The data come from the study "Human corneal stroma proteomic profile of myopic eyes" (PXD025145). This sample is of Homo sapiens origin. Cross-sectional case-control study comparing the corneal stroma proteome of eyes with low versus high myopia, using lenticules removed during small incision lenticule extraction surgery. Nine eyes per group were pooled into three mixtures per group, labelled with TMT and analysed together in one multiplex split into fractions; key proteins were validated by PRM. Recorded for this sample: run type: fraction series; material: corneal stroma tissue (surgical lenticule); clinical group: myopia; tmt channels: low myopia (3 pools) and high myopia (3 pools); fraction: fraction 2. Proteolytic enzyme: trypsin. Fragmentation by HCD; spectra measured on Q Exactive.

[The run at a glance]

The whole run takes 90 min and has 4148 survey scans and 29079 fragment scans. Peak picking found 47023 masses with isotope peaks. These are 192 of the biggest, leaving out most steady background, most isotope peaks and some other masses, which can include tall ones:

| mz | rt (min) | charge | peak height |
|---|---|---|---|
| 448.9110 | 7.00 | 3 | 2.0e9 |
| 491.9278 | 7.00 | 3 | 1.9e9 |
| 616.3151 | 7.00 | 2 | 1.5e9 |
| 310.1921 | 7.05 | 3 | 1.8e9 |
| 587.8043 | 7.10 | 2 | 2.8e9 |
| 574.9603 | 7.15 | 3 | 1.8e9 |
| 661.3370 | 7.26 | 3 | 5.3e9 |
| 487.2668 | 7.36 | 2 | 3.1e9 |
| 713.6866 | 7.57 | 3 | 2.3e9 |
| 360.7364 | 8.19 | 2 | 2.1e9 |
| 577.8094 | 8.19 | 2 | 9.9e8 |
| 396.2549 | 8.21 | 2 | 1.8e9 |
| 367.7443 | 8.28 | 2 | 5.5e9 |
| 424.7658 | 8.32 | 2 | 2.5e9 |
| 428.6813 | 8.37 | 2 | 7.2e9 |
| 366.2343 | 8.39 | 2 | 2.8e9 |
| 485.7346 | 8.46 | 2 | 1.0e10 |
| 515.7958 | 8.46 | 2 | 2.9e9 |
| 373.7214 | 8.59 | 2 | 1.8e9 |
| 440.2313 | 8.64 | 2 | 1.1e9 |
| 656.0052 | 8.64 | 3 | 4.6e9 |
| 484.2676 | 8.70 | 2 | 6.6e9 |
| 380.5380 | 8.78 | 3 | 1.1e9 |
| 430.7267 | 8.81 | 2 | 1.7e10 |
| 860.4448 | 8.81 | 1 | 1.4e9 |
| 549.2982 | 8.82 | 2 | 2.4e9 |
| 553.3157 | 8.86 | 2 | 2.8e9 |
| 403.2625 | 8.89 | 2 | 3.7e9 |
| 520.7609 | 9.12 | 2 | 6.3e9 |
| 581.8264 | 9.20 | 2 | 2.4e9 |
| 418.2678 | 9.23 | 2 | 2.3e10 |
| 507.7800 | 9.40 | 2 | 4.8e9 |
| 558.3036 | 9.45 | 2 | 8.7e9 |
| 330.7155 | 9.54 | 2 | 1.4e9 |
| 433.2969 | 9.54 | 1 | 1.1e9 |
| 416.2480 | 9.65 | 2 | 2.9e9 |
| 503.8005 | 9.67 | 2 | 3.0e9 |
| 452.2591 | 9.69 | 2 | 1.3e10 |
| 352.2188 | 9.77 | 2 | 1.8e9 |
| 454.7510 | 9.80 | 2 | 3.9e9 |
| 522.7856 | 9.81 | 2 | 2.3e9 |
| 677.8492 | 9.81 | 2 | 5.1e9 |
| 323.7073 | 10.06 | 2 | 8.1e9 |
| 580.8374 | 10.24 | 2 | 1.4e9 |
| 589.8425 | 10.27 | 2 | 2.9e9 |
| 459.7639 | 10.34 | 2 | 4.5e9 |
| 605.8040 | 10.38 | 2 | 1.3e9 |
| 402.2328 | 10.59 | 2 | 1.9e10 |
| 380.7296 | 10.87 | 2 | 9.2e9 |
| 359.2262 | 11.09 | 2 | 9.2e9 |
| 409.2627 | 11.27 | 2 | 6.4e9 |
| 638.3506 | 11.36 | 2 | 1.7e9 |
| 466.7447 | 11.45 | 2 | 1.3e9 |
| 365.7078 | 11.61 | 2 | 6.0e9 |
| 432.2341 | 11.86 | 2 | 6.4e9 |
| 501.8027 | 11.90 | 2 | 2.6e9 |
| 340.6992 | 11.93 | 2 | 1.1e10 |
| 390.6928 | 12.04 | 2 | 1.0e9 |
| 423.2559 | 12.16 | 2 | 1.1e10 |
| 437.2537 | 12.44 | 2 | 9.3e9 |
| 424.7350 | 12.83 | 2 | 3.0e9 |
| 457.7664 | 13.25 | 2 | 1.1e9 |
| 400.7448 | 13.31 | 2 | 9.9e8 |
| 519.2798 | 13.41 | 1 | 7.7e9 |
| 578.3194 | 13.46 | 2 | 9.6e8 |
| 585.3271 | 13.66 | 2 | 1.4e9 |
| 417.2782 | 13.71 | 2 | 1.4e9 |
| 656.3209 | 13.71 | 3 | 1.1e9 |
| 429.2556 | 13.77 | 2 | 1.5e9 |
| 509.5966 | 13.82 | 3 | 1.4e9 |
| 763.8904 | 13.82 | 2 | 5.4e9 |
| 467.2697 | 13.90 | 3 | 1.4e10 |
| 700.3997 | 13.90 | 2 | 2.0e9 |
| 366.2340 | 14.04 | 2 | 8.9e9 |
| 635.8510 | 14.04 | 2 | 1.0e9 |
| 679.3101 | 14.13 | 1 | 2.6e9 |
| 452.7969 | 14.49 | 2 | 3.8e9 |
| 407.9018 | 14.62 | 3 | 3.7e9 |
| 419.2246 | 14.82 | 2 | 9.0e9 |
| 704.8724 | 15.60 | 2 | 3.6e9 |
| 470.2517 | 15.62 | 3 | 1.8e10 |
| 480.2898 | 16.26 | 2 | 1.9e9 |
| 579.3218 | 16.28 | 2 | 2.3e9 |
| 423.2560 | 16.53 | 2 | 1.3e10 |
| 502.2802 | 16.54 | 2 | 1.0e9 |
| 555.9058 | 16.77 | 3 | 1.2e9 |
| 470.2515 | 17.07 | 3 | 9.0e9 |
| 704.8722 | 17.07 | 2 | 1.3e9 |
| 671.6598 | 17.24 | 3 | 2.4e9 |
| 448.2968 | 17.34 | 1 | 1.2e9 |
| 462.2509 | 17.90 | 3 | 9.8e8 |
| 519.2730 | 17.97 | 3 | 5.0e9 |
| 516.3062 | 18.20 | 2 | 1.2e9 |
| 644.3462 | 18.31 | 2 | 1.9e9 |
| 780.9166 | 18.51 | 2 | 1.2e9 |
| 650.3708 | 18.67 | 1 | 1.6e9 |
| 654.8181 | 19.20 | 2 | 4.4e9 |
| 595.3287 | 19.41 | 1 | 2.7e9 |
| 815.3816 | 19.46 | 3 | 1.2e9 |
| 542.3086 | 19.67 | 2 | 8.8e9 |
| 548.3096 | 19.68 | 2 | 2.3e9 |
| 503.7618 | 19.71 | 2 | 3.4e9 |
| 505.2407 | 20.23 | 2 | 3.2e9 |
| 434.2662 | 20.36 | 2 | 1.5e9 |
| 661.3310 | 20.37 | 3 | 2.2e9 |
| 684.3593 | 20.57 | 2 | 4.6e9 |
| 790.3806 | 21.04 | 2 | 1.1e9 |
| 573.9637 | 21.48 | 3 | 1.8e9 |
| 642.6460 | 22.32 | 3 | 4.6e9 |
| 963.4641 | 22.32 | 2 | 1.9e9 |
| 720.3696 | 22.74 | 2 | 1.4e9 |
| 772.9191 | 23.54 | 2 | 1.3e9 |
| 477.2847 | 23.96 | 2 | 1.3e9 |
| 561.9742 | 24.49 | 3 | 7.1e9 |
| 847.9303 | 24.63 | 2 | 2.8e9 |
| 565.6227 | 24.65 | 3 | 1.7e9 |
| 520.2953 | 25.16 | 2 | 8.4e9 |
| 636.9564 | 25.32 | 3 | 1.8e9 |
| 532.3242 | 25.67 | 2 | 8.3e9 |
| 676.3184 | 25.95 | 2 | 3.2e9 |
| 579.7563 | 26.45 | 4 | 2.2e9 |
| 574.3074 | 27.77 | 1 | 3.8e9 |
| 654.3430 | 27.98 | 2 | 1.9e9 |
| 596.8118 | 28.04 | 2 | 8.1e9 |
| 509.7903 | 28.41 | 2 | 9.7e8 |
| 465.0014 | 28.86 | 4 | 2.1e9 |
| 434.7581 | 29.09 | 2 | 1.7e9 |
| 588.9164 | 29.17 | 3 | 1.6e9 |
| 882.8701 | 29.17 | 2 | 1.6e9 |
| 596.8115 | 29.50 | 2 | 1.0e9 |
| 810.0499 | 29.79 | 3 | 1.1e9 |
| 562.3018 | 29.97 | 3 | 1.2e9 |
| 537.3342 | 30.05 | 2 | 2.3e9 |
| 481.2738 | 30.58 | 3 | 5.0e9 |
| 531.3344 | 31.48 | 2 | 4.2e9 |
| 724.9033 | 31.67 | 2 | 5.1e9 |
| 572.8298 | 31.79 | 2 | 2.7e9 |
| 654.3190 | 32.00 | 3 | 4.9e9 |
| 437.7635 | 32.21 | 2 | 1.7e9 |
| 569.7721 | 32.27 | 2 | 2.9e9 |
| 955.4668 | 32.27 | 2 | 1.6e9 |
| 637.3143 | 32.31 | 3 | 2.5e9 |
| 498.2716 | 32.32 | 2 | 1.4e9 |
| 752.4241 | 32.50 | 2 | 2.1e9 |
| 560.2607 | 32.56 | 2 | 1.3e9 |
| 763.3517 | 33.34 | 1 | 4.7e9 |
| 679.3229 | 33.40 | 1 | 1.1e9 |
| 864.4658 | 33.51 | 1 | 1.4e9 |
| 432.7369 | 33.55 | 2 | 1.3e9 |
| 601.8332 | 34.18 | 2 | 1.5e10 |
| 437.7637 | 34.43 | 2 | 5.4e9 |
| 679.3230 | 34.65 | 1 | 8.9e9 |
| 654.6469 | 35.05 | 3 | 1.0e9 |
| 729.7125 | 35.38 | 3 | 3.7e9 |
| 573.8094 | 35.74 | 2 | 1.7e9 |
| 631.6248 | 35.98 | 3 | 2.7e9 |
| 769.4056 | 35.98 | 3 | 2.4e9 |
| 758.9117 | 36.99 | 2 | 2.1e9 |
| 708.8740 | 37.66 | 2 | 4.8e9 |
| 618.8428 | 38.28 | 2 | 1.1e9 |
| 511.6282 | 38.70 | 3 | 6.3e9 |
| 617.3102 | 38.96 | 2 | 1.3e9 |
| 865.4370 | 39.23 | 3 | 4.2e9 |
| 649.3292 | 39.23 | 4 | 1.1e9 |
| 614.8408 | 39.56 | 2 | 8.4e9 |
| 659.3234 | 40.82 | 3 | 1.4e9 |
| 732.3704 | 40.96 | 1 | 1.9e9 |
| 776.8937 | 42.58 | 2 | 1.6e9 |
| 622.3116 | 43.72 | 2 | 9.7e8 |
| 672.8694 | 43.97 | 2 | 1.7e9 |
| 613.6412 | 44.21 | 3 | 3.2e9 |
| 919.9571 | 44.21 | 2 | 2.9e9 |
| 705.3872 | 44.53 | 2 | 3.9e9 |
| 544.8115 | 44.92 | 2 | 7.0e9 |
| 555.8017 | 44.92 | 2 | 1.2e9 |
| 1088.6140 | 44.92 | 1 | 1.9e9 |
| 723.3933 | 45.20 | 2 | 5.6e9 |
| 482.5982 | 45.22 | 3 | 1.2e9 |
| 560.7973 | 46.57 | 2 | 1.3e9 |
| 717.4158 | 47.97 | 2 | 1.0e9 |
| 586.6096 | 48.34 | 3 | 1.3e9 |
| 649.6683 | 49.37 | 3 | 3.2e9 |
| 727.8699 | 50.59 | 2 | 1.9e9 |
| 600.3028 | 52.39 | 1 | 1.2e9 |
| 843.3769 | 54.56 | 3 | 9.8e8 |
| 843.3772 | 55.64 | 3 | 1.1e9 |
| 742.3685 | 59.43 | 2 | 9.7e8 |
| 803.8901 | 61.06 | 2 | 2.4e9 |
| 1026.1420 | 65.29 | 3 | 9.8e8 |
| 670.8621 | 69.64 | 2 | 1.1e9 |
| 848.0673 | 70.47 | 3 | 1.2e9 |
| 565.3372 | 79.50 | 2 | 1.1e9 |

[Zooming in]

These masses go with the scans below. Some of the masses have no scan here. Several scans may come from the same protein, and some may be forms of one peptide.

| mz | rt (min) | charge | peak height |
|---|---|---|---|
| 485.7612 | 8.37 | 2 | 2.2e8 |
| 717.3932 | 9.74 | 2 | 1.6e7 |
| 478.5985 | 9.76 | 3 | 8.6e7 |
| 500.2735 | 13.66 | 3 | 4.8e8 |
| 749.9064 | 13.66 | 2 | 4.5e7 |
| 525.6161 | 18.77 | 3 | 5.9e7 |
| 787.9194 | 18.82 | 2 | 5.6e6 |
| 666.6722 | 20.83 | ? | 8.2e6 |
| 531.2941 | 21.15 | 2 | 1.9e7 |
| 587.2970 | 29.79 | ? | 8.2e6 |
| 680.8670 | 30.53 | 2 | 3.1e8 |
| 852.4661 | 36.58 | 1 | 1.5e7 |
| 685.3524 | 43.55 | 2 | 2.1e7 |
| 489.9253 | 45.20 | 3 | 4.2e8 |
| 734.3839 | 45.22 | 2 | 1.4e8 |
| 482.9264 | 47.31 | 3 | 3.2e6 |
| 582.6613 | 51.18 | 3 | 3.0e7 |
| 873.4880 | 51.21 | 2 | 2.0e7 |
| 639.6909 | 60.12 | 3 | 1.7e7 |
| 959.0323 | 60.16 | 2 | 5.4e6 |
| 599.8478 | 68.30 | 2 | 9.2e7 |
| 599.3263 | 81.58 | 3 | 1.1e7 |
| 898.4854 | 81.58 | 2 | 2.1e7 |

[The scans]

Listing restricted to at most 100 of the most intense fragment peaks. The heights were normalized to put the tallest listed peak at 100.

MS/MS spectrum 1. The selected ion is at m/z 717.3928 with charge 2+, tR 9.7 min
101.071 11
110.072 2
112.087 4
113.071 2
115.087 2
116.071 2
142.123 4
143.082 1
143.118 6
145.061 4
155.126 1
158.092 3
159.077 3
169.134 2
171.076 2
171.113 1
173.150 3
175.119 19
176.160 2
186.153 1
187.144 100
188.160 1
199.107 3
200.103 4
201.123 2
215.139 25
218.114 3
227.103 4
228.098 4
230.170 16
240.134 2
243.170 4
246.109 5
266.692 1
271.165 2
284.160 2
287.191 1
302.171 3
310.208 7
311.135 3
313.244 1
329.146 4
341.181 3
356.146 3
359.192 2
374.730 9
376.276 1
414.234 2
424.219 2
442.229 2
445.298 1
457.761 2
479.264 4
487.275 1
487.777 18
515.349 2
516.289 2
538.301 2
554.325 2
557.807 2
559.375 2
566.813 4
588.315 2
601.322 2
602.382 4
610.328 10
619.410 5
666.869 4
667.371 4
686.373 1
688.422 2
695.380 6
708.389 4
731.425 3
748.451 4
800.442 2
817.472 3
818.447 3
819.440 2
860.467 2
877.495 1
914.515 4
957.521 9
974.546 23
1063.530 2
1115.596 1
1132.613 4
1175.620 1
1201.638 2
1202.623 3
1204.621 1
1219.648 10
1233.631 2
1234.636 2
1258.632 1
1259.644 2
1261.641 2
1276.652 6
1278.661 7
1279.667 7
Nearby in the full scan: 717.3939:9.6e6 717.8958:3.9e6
Candidate peptides:
1) TLSGTPEESK(+229.16)R (very high, 99%)
What each peak is: 112.087 immonium R-NH3; 145.061 internal SG; 158.092 y1-NH3; 159.077 internal GT; 171.113 internal TP-CO; 175.119 y1; 187.144 a2; 199.107 internal TP; 201.123 internal LS; 215.139 b2; 227.103 internal PE; 228.098 internal SGT-H2O; 230.170 intact tag; 246.109 internal SGT; 284.160 b3-H2O; 302.171 b3; 341.181 b4-H2O; 356.146 internal PEE; 359.192 b4; 442.229 b5-H2O; 445.298 internal SK(+229.16); 479.264 y6-NH3++; 487.777 y6++; 515.349 y2-NH3; 538.301 y7++; 557.807 y8-H2O++; 566.813 y8++; 601.322 y9-H2O++; 602.382 y3-NH3; 610.328 y9++; 619.410 y3; 666.869 y10++; 667.371 y10++ iso1; 708.389 prec-H2O++; 731.425 y4-NH3; 748.451 y4; 860.467 y5-NH3; 877.495 y5; 957.521 y6-NH3; 974.546 y6; 1115.596 y8-NH3; 1132.613 y8; 1201.638 y9-H2O; 1202.623 y9-NH3; 1219.648 y9

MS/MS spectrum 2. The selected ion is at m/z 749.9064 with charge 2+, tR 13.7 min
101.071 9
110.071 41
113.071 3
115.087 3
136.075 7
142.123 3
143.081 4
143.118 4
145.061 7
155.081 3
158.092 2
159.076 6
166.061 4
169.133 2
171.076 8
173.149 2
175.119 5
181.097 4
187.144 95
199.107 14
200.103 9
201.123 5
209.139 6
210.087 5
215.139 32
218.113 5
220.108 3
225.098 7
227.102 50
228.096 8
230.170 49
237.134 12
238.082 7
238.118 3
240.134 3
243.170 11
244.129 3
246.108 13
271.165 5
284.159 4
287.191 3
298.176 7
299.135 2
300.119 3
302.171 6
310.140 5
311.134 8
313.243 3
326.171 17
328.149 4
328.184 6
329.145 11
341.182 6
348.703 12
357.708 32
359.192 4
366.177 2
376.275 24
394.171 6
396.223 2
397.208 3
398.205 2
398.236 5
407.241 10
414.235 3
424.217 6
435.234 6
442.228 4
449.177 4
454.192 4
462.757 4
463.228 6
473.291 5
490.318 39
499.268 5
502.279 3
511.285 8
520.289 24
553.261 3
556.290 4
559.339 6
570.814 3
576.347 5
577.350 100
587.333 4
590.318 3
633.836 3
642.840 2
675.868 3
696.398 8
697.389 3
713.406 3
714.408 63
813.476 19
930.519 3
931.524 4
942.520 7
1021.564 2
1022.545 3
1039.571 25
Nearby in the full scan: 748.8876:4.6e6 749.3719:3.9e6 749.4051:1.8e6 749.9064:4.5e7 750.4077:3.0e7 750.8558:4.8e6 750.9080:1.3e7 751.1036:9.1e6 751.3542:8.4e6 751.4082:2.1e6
Candidate peptides:
1) TLSGTPEVHSNK(+229.16) (very high, 99%)
What each peak is: 110.071 immonium H; 145.061 internal SG; 159.076 internal GT; 181.097 internal TP-H2O; 187.144 a2; 199.107 internal TP; 201.123 internal LS; 209.139 internal VH-CO; 215.139 b2; 225.098 internal HS; 227.102 internal PE; 228.096 internal SGT-H2O; 230.170 intact tag; 237.134 internal VH; 246.108 internal SGT; 284.159 b3-H2O; 302.171 b3; 310.140 internal TPE-H2O; 326.171 internal PEV; 328.149 internal TPE; 341.182 b4-H2O; 359.192 b4; 366.177 internal EVH; 376.275 y1; 442.228 b5-H2O; 462.757 y6-H2O++; 463.228 internal PEVH; 473.291 y2-NH3; 490.318 y2; 511.285 y7-H2O++; 520.289 y7++; 553.261 b11-H2O++; 559.339 y3-H2O; 570.814 y8++; 577.350 y3; 590.318 y9-H2O++; 633.836 y10-H2O++; 642.840 y10++; 696.398 y4-H2O; 697.389 y4-NH3; 714.408 y4; 813.476 y5; 942.520 y6; 1021.564 y7-H2O; 1022.545 y7-NH3; 1039.571 y7

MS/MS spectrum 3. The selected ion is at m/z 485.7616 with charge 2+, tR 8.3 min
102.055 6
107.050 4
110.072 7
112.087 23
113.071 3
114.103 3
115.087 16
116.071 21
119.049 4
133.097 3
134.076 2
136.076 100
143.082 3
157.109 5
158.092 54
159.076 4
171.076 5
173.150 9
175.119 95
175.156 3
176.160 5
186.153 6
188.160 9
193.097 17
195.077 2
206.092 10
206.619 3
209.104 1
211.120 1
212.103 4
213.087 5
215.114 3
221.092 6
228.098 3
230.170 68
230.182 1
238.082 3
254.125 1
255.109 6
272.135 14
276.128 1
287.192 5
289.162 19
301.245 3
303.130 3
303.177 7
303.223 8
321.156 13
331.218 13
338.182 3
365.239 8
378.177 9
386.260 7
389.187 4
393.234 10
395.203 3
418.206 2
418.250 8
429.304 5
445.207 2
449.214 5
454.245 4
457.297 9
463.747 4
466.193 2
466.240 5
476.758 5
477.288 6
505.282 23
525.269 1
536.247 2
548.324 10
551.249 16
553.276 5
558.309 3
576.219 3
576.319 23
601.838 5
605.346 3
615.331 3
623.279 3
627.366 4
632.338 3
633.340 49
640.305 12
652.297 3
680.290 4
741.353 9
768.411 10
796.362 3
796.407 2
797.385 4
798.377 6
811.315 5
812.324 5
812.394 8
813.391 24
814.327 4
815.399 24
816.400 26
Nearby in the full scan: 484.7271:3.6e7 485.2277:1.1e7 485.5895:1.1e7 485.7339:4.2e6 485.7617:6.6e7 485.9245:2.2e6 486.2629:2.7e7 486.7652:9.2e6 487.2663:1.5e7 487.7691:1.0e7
Candidate peptides:
1) (+229.16)-TSSAGYR (very high, 99%)
What each peak is: 112.087 immonium R-NH3; 136.076 immonium Y; 157.109 y1-H2O; 158.092 y1-NH3; 159.076 internal SA; 175.119 y1; 193.097 internal GY-CO; 221.092 internal GY; 230.170 intact tag; 303.130 internal SSAG; 303.223 a1; 321.156 y2-NH3; 331.218 b1; 338.182 y2; 378.177 y3-NH3; 395.203 y3; 418.250 b2; 449.214 y4-NH3; 466.240 y4; 476.758 prec-H2O++; 477.288 a3; 505.282 b3; 536.247 y5-NH3; 548.324 a4; 553.276 y5; 558.309 b4-H2O; 576.319 b4; 605.346 a5; 615.331 b5-H2O; 623.279 y6-NH3; 633.340 b5; 640.305 y6; 768.411 a6; 796.407 b6

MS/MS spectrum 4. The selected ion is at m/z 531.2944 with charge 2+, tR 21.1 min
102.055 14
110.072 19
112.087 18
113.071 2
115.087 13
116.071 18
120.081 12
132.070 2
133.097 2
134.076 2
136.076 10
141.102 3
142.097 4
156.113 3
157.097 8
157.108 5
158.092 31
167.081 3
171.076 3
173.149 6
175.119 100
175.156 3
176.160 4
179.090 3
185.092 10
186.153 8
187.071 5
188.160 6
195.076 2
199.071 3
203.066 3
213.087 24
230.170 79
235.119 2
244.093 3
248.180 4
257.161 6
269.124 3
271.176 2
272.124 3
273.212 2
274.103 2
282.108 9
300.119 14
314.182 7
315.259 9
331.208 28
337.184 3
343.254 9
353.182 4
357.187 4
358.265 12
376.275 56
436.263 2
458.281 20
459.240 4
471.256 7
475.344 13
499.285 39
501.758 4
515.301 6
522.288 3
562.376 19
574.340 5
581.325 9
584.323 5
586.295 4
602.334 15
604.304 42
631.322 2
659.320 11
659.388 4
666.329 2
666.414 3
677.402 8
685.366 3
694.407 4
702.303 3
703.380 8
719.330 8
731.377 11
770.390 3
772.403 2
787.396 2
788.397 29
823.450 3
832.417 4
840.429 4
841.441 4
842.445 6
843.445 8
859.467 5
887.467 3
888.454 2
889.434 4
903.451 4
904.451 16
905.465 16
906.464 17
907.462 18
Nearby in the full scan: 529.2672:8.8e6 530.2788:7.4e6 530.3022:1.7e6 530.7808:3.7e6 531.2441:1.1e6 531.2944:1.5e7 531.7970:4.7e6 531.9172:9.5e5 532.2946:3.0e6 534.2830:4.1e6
Candidate peptides:
1) (+229.16)-LDGSEGVR (very high, 99%)
What each peak is: 102.055 immonium E; 112.087 immonium R-NH3; 157.108 y1-H2O; 158.092 y1-NH3; 175.119 y1; 230.170 intact tag; 257.161 y2-NH3; 274.103 internal GSE; 314.182 y3-NH3; 315.259 a1; 331.208 y3; 343.254 b1; 458.281 b2; 515.301 b3; 522.288 prec-H2O++; 574.340 a4; 584.323 b4-H2O; 586.295 y6-H2O; 602.334 b4; 604.304 y6; 702.303 y7-NH3; 703.380 a5; 719.330 y7; 731.377 b5; 770.390 b6-H2O; 788.397 b6; 859.467 a7; 887.467 b7

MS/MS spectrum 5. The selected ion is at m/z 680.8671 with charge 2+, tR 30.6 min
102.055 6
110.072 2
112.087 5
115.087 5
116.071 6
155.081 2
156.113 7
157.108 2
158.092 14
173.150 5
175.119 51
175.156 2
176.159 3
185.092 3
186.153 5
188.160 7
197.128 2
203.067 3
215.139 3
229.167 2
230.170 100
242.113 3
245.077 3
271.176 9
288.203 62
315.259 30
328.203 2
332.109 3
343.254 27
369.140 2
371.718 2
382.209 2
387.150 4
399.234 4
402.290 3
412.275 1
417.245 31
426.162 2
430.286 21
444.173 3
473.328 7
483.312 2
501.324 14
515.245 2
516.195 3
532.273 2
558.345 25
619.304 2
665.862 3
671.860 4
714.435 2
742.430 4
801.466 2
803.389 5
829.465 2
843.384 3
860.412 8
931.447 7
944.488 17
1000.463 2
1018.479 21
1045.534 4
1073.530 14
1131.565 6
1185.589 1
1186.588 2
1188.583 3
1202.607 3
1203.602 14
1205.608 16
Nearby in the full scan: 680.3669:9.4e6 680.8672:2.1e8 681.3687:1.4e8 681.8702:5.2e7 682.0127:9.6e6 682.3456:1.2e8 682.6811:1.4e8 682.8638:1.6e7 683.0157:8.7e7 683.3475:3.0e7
Candidate peptides:
1) (+229.16)-ISAGPSSDEIR (very high, 99%)
What each peak is: 102.055 immonium E; 112.087 immonium R-NH3; 155.081 internal GP; 157.108 y1-H2O; 158.092 y1-NH3; 175.119 y1; 185.092 internal PS; 203.067 internal SD; 230.170 intact tag; 242.113 internal GPS; 245.077 internal DE; 271.176 y2-NH3; 288.203 y2; 315.259 a1; 332.109 internal SDE; 343.254 b1; 387.150 internal PSSD; 399.234 y3-H2O; 402.290 a2; 412.275 b2-H2O; 417.245 y3; 430.286 b2; 473.328 a3; 483.312 b3-H2O; 501.324 b3; 515.245 y4-NH3; 516.195 internal PSSDE; 532.273 y4; 558.345 b4; 619.304 y5; 671.860 prec-H2O++; 714.435 a6; 742.430 b6; 801.466 a7; 803.389 y7; 829.465 b7; 843.384 y8-NH3; 860.412 y8; 931.447 y9; 944.488 b8; 1000.463 y10-H2O; 1018.479 y10; 1045.534 a9; 1073.530 b9

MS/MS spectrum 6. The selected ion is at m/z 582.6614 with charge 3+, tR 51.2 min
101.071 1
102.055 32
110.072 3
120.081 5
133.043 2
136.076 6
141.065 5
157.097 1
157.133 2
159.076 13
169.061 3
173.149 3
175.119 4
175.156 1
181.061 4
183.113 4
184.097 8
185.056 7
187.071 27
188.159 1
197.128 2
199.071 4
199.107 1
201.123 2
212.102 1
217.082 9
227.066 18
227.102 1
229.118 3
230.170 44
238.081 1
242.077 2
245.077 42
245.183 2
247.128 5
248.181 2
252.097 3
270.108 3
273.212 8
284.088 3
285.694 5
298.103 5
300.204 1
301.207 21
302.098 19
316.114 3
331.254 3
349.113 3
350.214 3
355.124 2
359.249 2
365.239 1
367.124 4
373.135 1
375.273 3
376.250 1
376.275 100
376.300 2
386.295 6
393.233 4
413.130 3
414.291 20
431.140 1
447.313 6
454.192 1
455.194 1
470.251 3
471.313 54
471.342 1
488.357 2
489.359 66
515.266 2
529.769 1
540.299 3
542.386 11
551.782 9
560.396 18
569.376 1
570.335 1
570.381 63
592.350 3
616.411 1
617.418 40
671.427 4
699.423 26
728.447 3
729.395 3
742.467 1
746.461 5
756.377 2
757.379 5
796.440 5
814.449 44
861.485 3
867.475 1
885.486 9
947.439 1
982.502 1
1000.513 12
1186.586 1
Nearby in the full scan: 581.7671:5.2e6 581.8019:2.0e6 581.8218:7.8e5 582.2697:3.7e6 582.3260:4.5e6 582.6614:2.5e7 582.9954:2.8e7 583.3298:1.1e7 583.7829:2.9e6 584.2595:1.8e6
Candidate peptides:
1) (+229.16)-AIGVEDADEGALK(+229.16) (very high, 99%)
What each peak is: 102.055 immonium E; 157.097 internal GV; 159.076 internal DA-CO; 187.071 internal DA; 201.123 internal VE-CO; 217.082 internal ED-CO; 227.066 internal ED-H2O; 229.118 internal VE; 230.170 intact tag; 245.077 internal ED; 245.183 y2++; 273.212 a1; 298.103 internal EDA-H2O; 301.207 b1; 302.098 internal DAD; 316.114 internal EDA; 359.249 y1-NH3; 373.135 internal ADEG; 376.275 y1; 386.295 a2; 414.291 b2; 431.140 internal EDAD; 471.313 b3; 489.359 y2; 542.386 y3-H2O; 560.396 y3; 570.381 b4; 617.418 y4; 671.427 a5; 699.423 b5; 728.447 y5-H2O; 746.461 y5; 796.440 b6-H2O; 814.449 b6; 861.485 y6; 867.475 b7-H2O; 885.486 b7; 982.502 b8-H2O; 1000.513 b8; 1186.586 b10

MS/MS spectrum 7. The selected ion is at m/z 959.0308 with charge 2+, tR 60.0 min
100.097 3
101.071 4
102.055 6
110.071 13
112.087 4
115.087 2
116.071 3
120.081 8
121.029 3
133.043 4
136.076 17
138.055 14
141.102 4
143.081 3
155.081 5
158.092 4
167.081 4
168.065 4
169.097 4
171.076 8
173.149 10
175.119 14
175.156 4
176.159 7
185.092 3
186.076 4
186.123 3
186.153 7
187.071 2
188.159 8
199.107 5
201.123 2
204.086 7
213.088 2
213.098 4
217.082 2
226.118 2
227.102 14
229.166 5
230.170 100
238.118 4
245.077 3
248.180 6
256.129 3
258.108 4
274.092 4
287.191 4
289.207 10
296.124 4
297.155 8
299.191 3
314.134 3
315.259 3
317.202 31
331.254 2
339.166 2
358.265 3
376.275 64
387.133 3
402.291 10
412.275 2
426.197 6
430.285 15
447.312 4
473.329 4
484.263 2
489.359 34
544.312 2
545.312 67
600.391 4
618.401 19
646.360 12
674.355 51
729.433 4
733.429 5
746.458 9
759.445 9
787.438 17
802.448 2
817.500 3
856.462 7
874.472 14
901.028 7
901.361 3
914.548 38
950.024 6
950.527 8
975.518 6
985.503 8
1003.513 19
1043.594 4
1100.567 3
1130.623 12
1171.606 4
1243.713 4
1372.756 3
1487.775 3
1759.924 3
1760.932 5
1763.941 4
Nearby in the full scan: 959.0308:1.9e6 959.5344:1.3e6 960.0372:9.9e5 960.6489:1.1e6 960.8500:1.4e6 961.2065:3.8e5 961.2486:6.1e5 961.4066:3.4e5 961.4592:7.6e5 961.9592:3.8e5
Candidate peptides:
1) (+229.16)-SLDEISQ(+0.98)PAQELK(+229.16) (very high, 99%)
What each peak is: 101.071 immonium Q; 102.055 immonium E; 141.102 internal PA-CO; 169.097 internal PA; 199.107 internal Q(+0.98)P-CO; 201.123 internal IS; 217.082 internal SQ(+0.98); 227.102 internal Q(+0.98)P; 230.170 intact tag; 245.077 internal DE; 258.108 internal QE; 289.207 a1; 296.124 internal SQ(+0.98)P-H2O; 297.155 internal PAQ; 314.134 internal SQ(+0.98)P; 317.202 b1; 358.265 y1-H2O; 376.275 y1; 402.291 a2; 412.275 b2-H2O; 426.197 internal Q(+0.98)PAQ; 430.285 b2; 489.359 y2; 545.312 b3; 600.391 y3-H2O; 618.401 y3; 646.360 a4; 674.355 b4; 729.433 y4-NH3; 746.458 y4; 759.445 a5; 787.438 b5; 817.500 y5; 856.462 b6-H2O; 874.472 b6; 914.548 y6; 950.024 prec-H2O++; 950.527 prec-NH3++; 975.518 a7; 985.503 b7-H2O; 1003.513 b7; 1043.594 y7; 1100.567 b8; 1130.623 y8; 1171.606 b9; 1243.713 y9; 1372.756 y10; 1487.775 y11

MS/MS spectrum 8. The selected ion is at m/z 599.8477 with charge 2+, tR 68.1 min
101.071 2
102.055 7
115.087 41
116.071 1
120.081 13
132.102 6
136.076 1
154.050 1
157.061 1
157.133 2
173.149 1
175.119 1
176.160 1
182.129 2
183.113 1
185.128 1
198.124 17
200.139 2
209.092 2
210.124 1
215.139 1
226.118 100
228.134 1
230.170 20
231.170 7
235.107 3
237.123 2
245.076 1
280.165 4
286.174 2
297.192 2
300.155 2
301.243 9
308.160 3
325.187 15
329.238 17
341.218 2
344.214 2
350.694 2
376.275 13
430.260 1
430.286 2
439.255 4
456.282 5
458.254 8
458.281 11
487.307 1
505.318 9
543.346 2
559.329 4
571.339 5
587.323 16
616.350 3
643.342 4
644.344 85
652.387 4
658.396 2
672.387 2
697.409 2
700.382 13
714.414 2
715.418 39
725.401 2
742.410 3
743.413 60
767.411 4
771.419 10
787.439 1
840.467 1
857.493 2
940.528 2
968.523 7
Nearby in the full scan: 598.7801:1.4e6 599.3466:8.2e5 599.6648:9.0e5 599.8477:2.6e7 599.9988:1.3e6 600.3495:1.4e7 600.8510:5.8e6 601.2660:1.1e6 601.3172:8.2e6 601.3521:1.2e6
Candidate peptides:
1) (+229.16)-VEEGVPQVL (very high, 99%)
What each peak is: 101.071 immonium Q; 102.055 immonium E; 132.102 y1; 230.170 intact tag; 231.170 y2; 301.243 a1; 325.187 internal VPQ; 329.238 b1; 341.218 y3-H2O; 430.286 a2; 439.255 y4-NH3; 456.282 y4; 458.281 b2; 559.329 a3; 587.323 b3; 616.350 a4; 644.344 b4; 715.418 a5; 725.401 b5-H2O; 743.413 b5; 840.467 b6; 940.528 a7; 968.523 b7

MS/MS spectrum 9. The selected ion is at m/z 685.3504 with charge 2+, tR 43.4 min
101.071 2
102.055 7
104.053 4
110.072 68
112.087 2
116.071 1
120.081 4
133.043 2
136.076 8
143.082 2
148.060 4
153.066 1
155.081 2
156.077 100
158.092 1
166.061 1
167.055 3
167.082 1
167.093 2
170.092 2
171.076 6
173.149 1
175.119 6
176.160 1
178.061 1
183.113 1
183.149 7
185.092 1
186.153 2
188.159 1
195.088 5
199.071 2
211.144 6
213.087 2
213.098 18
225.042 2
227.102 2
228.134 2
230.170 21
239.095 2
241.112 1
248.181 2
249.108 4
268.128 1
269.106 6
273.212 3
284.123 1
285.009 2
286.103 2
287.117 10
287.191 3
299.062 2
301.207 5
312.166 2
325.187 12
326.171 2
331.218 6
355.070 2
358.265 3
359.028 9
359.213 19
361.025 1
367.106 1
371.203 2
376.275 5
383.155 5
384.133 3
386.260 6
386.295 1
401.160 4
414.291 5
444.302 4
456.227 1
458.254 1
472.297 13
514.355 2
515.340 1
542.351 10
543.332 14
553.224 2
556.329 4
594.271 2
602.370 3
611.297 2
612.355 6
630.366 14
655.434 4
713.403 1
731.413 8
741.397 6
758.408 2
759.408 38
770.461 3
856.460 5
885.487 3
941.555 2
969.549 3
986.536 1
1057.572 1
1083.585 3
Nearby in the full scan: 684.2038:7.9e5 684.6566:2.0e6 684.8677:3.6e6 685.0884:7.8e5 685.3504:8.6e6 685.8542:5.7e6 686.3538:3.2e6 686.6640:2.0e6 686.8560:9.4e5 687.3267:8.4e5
Candidate peptides:
1) (+229.16)-EIASEPLNMH (very high, 99%)
What each peak is: 102.055 immonium E; 104.053 immonium M; 110.072 immonium H; 156.077 y1; 183.149 internal PL-CO; 211.144 internal PL; 227.102 internal EP; 228.134 internal LN; 230.170 intact tag; 269.106 y2-H2O; 287.117 y2; 325.187 internal PLN; 331.218 a1; 359.213 b1; 384.133 y3-NH3; 401.160 y3; 444.302 a2; 456.227 internal PLNM; 472.297 b2; 515.340 a3; 543.332 b3; 594.271 y5-NH3; 602.370 a4; 611.297 y5; 612.355 b4-H2O; 630.366 b4; 731.413 a5; 741.397 b5-H2O; 759.408 b5; 856.460 b6; 941.555 a7; 969.549 b7; 1083.585 b8

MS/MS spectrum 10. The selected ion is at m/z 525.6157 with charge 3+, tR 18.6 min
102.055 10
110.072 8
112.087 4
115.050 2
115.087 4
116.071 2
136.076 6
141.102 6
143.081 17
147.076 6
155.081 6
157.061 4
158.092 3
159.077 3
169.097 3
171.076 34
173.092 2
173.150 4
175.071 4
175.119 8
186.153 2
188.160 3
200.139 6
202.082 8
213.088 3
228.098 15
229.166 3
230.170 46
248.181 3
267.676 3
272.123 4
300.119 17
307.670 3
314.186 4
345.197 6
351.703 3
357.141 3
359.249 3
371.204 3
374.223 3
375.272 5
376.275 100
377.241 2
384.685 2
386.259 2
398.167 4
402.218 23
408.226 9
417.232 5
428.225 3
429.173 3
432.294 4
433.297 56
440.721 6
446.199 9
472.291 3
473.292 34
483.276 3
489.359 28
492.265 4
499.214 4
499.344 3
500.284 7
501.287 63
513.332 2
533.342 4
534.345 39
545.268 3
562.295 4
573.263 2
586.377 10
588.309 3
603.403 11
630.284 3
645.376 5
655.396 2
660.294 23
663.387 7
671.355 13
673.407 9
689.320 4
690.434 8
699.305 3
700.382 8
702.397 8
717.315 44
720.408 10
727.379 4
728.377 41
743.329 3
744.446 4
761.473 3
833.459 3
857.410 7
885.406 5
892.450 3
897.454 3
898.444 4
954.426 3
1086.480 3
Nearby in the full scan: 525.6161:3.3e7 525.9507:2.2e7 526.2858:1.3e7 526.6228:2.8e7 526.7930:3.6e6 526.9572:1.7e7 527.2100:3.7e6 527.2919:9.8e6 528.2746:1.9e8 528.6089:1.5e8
Candidate peptides:
1) SSDRVDGPASNLK(+229.16) (very high, 99%)
What each peak is: 112.087 immonium R-NH3; 147.076 a2; 157.061 b2-H2O; 175.071 b2; 230.170 intact tag; 272.123 internal VDG; 359.249 y1-NH3; 371.204 internal DRV; 376.275 y1; 428.225 internal RVDG; 429.173 b4-NH3; 446.199 b4; 489.359 y2; 545.268 b5; 586.377 y3-NH3; 603.403 y3; 660.294 b6; 673.407 y4-NH3; 689.320 a7; 690.434 y4; 699.305 b7-H2O; 717.315 b7; 744.446 y5-NH3; 761.473 y5; 857.410 a9; 885.406 b9; 954.426 b10-H2O; 1086.480 b11

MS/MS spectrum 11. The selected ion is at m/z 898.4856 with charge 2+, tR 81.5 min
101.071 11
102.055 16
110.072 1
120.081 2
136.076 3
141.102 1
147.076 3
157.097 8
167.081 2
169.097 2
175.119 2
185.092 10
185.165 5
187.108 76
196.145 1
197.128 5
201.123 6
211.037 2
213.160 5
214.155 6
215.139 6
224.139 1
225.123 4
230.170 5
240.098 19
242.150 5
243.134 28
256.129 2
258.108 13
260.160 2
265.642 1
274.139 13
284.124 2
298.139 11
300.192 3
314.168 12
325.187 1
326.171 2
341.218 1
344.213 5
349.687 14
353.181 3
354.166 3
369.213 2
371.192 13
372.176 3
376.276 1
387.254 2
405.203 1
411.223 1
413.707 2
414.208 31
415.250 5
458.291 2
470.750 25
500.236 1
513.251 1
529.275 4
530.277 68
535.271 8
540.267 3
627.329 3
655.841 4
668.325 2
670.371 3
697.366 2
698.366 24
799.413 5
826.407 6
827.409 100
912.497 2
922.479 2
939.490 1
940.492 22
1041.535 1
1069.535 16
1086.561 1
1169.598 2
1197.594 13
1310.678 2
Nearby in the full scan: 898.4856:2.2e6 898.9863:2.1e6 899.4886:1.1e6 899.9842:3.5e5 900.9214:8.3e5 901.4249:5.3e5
Candidate peptides:
1) (+229.16)-NADPAELEQIVLSPA (very high, 99%)
What each peak is: 101.071 immonium Q; 102.055 immonium E; 157.097 internal SP-CO; 167.081 internal SP-H2O; 169.097 y2-H2O; 185.092 internal SP; 185.165 internal IV-CO; 187.108 y2; 201.123 internal LS; 213.160 internal IV; 214.155 internal QI-CO; 215.139 internal EL-CO; 225.123 internal EL-H2O; 230.170 intact tag; 240.098 internal EQ-H2O; 242.150 internal QI; 243.134 internal EL; 256.129 y3-H2O; 258.108 internal EQ; 274.139 y3; 284.124 internal ADP; 298.139 internal PAE; 300.192 internal VLS; 314.168 internal AEL; 341.218 internal QIV; 344.213 b1; 353.181 internal LEQ-H2O; 354.166 internal ELE-H2O; 369.213 y4-H2O; 371.192 internal LEQ; 372.176 internal ELE; 387.254 a2; 411.223 internal PAEL; 415.250 b2; 500.236 internal ELEQ; 513.251 b3-NH3; 530.277 b3; 540.267 internal PAELE; 627.329 b4; 668.325 internal PAELEQ; 670.371 a5; 698.366 b5; 799.413 a6; 827.409 b6; 912.497 a7; 922.479 b7-H2O; 940.492 b7; 1041.535 a8; 1069.535 b8; 1169.598 a9; 1197.594 b9; 1310.678 b10

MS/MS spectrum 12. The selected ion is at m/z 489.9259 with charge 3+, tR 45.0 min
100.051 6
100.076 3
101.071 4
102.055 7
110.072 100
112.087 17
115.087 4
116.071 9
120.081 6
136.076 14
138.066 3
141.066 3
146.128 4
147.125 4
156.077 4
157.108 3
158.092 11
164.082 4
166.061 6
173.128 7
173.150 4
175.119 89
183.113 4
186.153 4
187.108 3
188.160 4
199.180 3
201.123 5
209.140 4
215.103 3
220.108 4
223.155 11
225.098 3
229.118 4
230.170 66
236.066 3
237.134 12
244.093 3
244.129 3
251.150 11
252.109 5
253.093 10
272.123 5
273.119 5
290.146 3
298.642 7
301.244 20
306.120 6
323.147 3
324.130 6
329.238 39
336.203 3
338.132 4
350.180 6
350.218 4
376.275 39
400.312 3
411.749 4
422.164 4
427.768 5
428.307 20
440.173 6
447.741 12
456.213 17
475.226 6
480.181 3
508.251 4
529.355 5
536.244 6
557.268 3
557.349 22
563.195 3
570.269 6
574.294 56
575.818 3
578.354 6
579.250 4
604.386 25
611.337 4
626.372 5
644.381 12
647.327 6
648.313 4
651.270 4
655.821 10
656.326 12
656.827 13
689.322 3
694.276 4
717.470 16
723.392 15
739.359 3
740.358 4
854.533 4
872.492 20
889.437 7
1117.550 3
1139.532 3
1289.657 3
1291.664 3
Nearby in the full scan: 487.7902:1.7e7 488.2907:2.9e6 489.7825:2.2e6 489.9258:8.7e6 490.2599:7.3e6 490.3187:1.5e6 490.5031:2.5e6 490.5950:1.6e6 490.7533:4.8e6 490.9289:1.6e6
Candidate peptides:
1) (+229.16)-VVESLDVGQDR with a sodium ion in place of a proton (+21.982 Da) (unlocalised) (high, 90%)
What each peak is: 101.071 immonium Q; 102.055 immonium E; 112.087 immonium R-NH3; 157.108 y1-H2O; 158.092 y1-NH3; 175.119 y1; 230.170 intact tag; 273.119 y2-NH3; 290.146 y2; 301.244 a1; 329.238 b1; 338.132 internal SLD(+21.98); 400.312 a2; 422.164 internal D(+21.98)VGQ; 428.307 b2; 456.213 y8++; 475.226 y4; 529.355 a3; 557.268 y5-NH3; 557.349 b3; 570.269 y10++; 574.294 y5; 626.372 b4-H2O; 644.381 b4; 694.276 y6-NH3; 1139.532 y10

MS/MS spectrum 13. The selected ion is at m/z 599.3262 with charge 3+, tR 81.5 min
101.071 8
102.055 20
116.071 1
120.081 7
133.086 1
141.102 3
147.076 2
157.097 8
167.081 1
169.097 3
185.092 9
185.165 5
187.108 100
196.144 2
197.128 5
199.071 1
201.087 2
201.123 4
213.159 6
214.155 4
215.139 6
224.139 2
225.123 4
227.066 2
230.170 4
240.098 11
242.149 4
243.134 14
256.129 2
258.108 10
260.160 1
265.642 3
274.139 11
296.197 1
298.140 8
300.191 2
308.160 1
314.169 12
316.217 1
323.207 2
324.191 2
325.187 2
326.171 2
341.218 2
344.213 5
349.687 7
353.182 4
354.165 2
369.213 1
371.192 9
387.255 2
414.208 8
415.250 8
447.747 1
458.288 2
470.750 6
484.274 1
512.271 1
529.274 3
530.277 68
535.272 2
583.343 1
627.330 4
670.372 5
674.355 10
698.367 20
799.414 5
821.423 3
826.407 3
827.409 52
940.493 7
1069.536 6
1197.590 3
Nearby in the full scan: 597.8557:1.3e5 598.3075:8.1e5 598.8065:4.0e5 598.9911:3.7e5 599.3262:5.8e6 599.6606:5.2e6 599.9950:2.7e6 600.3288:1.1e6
Same neutral mass as scan 11, in a different charge state and at about the same time. The peaks in common include that scan's b4, b5, b6, b7, b8, b9, y2 and y3.
Candidate peptides:
1) (+229.16)-NADPAELEQIVLSPA (very high, 99%)
What each peak is: 101.071 immonium Q; 102.055 immonium E; 157.097 internal SP-CO; 167.081 internal SP-H2O; 169.097 y2-H2O; 185.092 internal SP; 185.165 internal IV-CO; 187.108 y2; 201.087 internal AE; 201.123 internal LS; 213.159 internal IV; 214.155 internal QI-CO; 215.139 internal EL-CO; 225.123 internal EL-H2O; 230.170 intact tag; 240.098 internal EQ-H2O; 242.149 internal QI; 243.134 internal EL; 256.129 y3-H2O; 258.108 internal EQ; 274.139 y3; 298.140 internal PAE; 300.191 internal VLS; 314.169 internal AEL; 316.217 a1; 341.218 internal QIV; 344.213 b1; 353.182 internal LEQ-H2O; 369.213 y4-H2O; 371.192 internal LEQ; 387.255 a2; 415.250 b2; 484.274 internal LEQI; 512.271 b3-H2O; 530.277 b3; 627.330 b4; 670.372 a5; 698.367 b5; 799.414 a6; 827.409 b6; 940.493 b7; 1069.536 b8; 1197.590 b9

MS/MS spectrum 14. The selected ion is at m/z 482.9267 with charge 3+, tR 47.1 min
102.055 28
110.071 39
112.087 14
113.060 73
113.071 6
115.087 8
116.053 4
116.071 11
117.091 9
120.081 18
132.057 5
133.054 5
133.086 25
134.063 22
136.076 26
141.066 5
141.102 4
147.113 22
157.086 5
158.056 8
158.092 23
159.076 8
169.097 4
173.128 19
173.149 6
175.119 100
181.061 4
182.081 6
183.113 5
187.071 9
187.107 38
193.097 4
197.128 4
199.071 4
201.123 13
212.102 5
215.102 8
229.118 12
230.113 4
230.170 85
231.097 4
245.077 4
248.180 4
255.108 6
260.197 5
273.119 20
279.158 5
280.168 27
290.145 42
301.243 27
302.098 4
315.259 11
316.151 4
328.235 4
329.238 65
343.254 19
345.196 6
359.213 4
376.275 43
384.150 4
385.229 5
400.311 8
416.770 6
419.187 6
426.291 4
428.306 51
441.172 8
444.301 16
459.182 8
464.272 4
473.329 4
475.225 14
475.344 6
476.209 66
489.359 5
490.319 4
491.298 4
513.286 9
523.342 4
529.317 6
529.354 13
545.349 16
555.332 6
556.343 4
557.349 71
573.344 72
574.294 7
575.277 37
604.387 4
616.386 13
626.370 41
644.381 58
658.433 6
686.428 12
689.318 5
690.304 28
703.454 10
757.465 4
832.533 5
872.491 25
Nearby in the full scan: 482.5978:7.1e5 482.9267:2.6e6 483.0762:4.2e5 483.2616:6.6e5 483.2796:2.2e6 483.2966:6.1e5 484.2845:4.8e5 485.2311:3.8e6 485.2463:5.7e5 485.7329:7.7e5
Compared with scan 12, the neutral mass is about 21.00 Da lighter. Recurring here: that scan's b1, b2, b3, b4, y1 and y2.
Candidate peptides:
1) (+229.16)-VVESLDVGQ(+0.98)DR (very high, 99%)
What each peak is: 102.055 immonium E; 112.087 immonium R-NH3; 158.092 y1-NH3; 159.076 internal GQ(+0.98)-CO; 173.128 internal SL-CO; 175.119 y1; 183.113 internal SL-H2O; 187.071 internal GQ(+0.98); 187.107 internal DV-CO; 201.123 internal SL; 215.102 internal DV; 229.118 internal VE; 230.170 intact tag; 245.077 internal Q(+0.98)D; 273.119 y2-NH3; 290.145 y2; 301.243 a1; 302.098 internal GQ(+0.98)D; 316.151 internal VES; 329.238 b1; 400.311 a2; 419.187 y3; 428.306 b2; 459.182 y4-NH3; 476.209 y4; 529.354 a3; 557.349 b3; 575.277 y5; 616.386 a4; 626.370 b4-H2O; 644.381 b4; 690.304 y6; 757.465 b5; 872.491 b6

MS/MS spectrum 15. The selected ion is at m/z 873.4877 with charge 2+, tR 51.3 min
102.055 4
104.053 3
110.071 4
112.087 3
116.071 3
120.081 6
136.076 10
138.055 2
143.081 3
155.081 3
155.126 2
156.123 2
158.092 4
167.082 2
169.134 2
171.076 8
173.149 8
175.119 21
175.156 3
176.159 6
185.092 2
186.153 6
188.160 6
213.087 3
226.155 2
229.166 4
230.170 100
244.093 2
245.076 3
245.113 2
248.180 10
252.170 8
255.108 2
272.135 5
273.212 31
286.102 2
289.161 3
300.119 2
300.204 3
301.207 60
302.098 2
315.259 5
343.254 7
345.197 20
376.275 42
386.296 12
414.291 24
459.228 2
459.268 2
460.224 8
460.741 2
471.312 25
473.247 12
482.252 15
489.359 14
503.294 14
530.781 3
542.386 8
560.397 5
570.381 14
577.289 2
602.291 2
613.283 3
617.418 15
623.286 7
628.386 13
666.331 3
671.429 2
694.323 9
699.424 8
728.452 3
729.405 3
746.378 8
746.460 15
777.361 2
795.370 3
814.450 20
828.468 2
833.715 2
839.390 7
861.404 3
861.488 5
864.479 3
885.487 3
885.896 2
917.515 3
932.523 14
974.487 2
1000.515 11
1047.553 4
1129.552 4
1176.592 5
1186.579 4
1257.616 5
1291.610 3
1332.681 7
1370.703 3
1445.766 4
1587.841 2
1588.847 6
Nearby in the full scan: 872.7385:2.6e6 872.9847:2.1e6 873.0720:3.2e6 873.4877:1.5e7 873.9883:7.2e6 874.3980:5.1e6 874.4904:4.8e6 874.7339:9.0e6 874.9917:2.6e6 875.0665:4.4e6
The same neutral mass as scan 6, at another charge and at about the same time. The peaks in common include that scan's b8, b10, y1, y2, y3, y4, y5 and y6.
Candidate peptides:
1) (+229.16)-AIGVEDADEGALK(+229.16) (very high, 99%)
What each peak is: 102.055 immonium E; 230.170 intact tag; 245.076 internal ED; 273.212 a1; 301.207 b1; 302.098 internal DAD; 376.275 y1; 386.296 a2; 414.291 b2; 471.312 b3; 489.359 y2; 542.386 y3-H2O; 560.397 y3; 570.381 b4; 617.418 y4; 671.429 a5; 699.424 b5; 728.452 y5-H2O; 746.460 y5; 814.450 b6; 861.488 y6; 864.479 prec-H2O++; 885.487 b7; 932.523 y7; 1000.515 b8; 1047.553 y8; 1129.552 b9; 1176.592 y9; 1186.579 b10; 1257.616 b11; 1332.681 y11; 1370.703 b12; 1445.766 y12

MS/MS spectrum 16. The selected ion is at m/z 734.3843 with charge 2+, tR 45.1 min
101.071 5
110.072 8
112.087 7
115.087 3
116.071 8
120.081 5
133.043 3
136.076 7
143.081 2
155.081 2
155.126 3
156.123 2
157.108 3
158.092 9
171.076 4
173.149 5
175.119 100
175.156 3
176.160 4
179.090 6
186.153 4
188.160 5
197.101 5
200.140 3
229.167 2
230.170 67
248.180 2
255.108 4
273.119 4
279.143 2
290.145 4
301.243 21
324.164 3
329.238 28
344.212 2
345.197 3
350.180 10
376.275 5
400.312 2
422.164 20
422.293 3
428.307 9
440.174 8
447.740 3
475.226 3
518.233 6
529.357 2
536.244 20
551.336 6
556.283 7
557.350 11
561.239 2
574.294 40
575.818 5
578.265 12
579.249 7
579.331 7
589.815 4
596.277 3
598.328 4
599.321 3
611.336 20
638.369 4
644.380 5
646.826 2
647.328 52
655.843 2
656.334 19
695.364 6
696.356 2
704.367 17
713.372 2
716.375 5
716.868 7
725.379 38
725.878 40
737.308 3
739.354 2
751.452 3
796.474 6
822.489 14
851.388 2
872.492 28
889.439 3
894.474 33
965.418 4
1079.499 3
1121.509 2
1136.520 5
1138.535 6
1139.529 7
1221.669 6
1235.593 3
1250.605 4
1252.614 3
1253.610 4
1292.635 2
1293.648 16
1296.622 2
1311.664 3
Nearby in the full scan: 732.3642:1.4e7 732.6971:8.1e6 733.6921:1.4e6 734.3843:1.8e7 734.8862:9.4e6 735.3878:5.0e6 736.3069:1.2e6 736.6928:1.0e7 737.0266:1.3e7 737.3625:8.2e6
Same neutral mass as scan 12, at another charge and at about the same time. Shared peaks include that scan's b2, b3, b4, y1, y2, y4, y5 and y10.
Candidate peptides:
1) (+229.16)-VVESLDVGQDR and a sodium ion in place of a proton (+21.982 Da), position not fixed by the fragments (high, 90%)
What each peak is: 101.071 immonium Q; 112.087 immonium R-NH3; 157.108 y1-H2O; 158.092 y1-NH3; 175.119 y1; 230.170 intact tag; 273.119 y2-NH3; 290.145 y2; 301.243 a1; 329.238 b1; 400.312 a2; 422.164 internal D(+21.98)VGQ; 428.307 b2; 475.226 y4; 529.357 a3; 556.283 y5-H2O; 557.350 b3; 574.294 y5; 644.380 b4; 725.379 prec-H2O++; 725.878 prec-NH3++; 894.474 b6; 1121.509 y10-H2O; 1139.529 y10; 1293.648 b10

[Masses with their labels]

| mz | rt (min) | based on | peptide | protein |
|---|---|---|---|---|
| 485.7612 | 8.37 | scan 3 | (+229.16)-TSSAGYR | COL6A3 |
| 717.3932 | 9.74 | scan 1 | TLSGTPEESK(+229.16)R | a variant or close relative of COL6A3 |
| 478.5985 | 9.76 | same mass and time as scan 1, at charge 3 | TLSGTPEESK(+229.16)R | a variant or close relative of COL6A3 |
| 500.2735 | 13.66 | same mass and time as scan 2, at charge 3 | TLSGTPEVHSNK(+229.16) | COL6A3 |
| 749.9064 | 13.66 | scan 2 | TLSGTPEVHSNK(+229.16) | COL6A3 |
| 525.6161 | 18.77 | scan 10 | SSDRVDGPASNLK(+229.16) | COL6A3 |
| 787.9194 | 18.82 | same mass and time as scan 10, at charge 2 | SSDRVDGPASNLK(+229.16) | COL6A3 |
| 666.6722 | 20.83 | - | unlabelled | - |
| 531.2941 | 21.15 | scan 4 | (+229.16)-LDGSEGVR | COL6A3 |
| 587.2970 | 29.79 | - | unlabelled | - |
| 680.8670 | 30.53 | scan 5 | (+229.16)-ISAGPSSDEIR | COL6A3 |
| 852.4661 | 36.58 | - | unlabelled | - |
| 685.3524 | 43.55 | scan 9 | (+229.16)-EIASEPLNMH | COL6A3 |
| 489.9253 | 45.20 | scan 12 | (+229.16)-VVESLDVGQDR and a sodium ion in place of a proton (+21.982 Da), position not fixed by the fragments | COL6A3 |
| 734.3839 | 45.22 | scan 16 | (+229.16)-VVESLDVGQDR + a sodium ion in place of a proton (+21.982 Da) (site open) | COL6A3 |
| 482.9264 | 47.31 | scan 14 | (+229.16)-VVESLDVGQ(+0.98)DR | COL6A3 |
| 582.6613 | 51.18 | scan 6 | (+229.16)-AIGVEDADEGALK(+229.16) | COL6A3 |
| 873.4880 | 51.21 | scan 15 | (+229.16)-AIGVEDADEGALK(+229.16) | COL6A3 |
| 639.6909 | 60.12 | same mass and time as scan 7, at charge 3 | (+229.16)-SLDEISQ(+0.98)PAQELK(+229.16) | COL6A3 |
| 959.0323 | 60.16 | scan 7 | (+229.16)-SLDEISQ(+0.98)PAQELK(+229.16) | COL6A3 |
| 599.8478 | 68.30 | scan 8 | (+229.16)-VEEGVPQVL | COL6A3 |
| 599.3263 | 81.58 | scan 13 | (+229.16)-NADPAELEQIVLSPA | COL6A3 |
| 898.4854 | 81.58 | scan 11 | (+229.16)-NADPAELEQIVLSPA | COL6A3 |

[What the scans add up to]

- Scans 1, 2, 3, 4, 5, 6, 7, 8, 9, 10, 11, 12, 13, 14, 15 and 16: 12 peptides of Collagen alpha-3(VI) chain (COL6A3, P12111) or of its close relatives.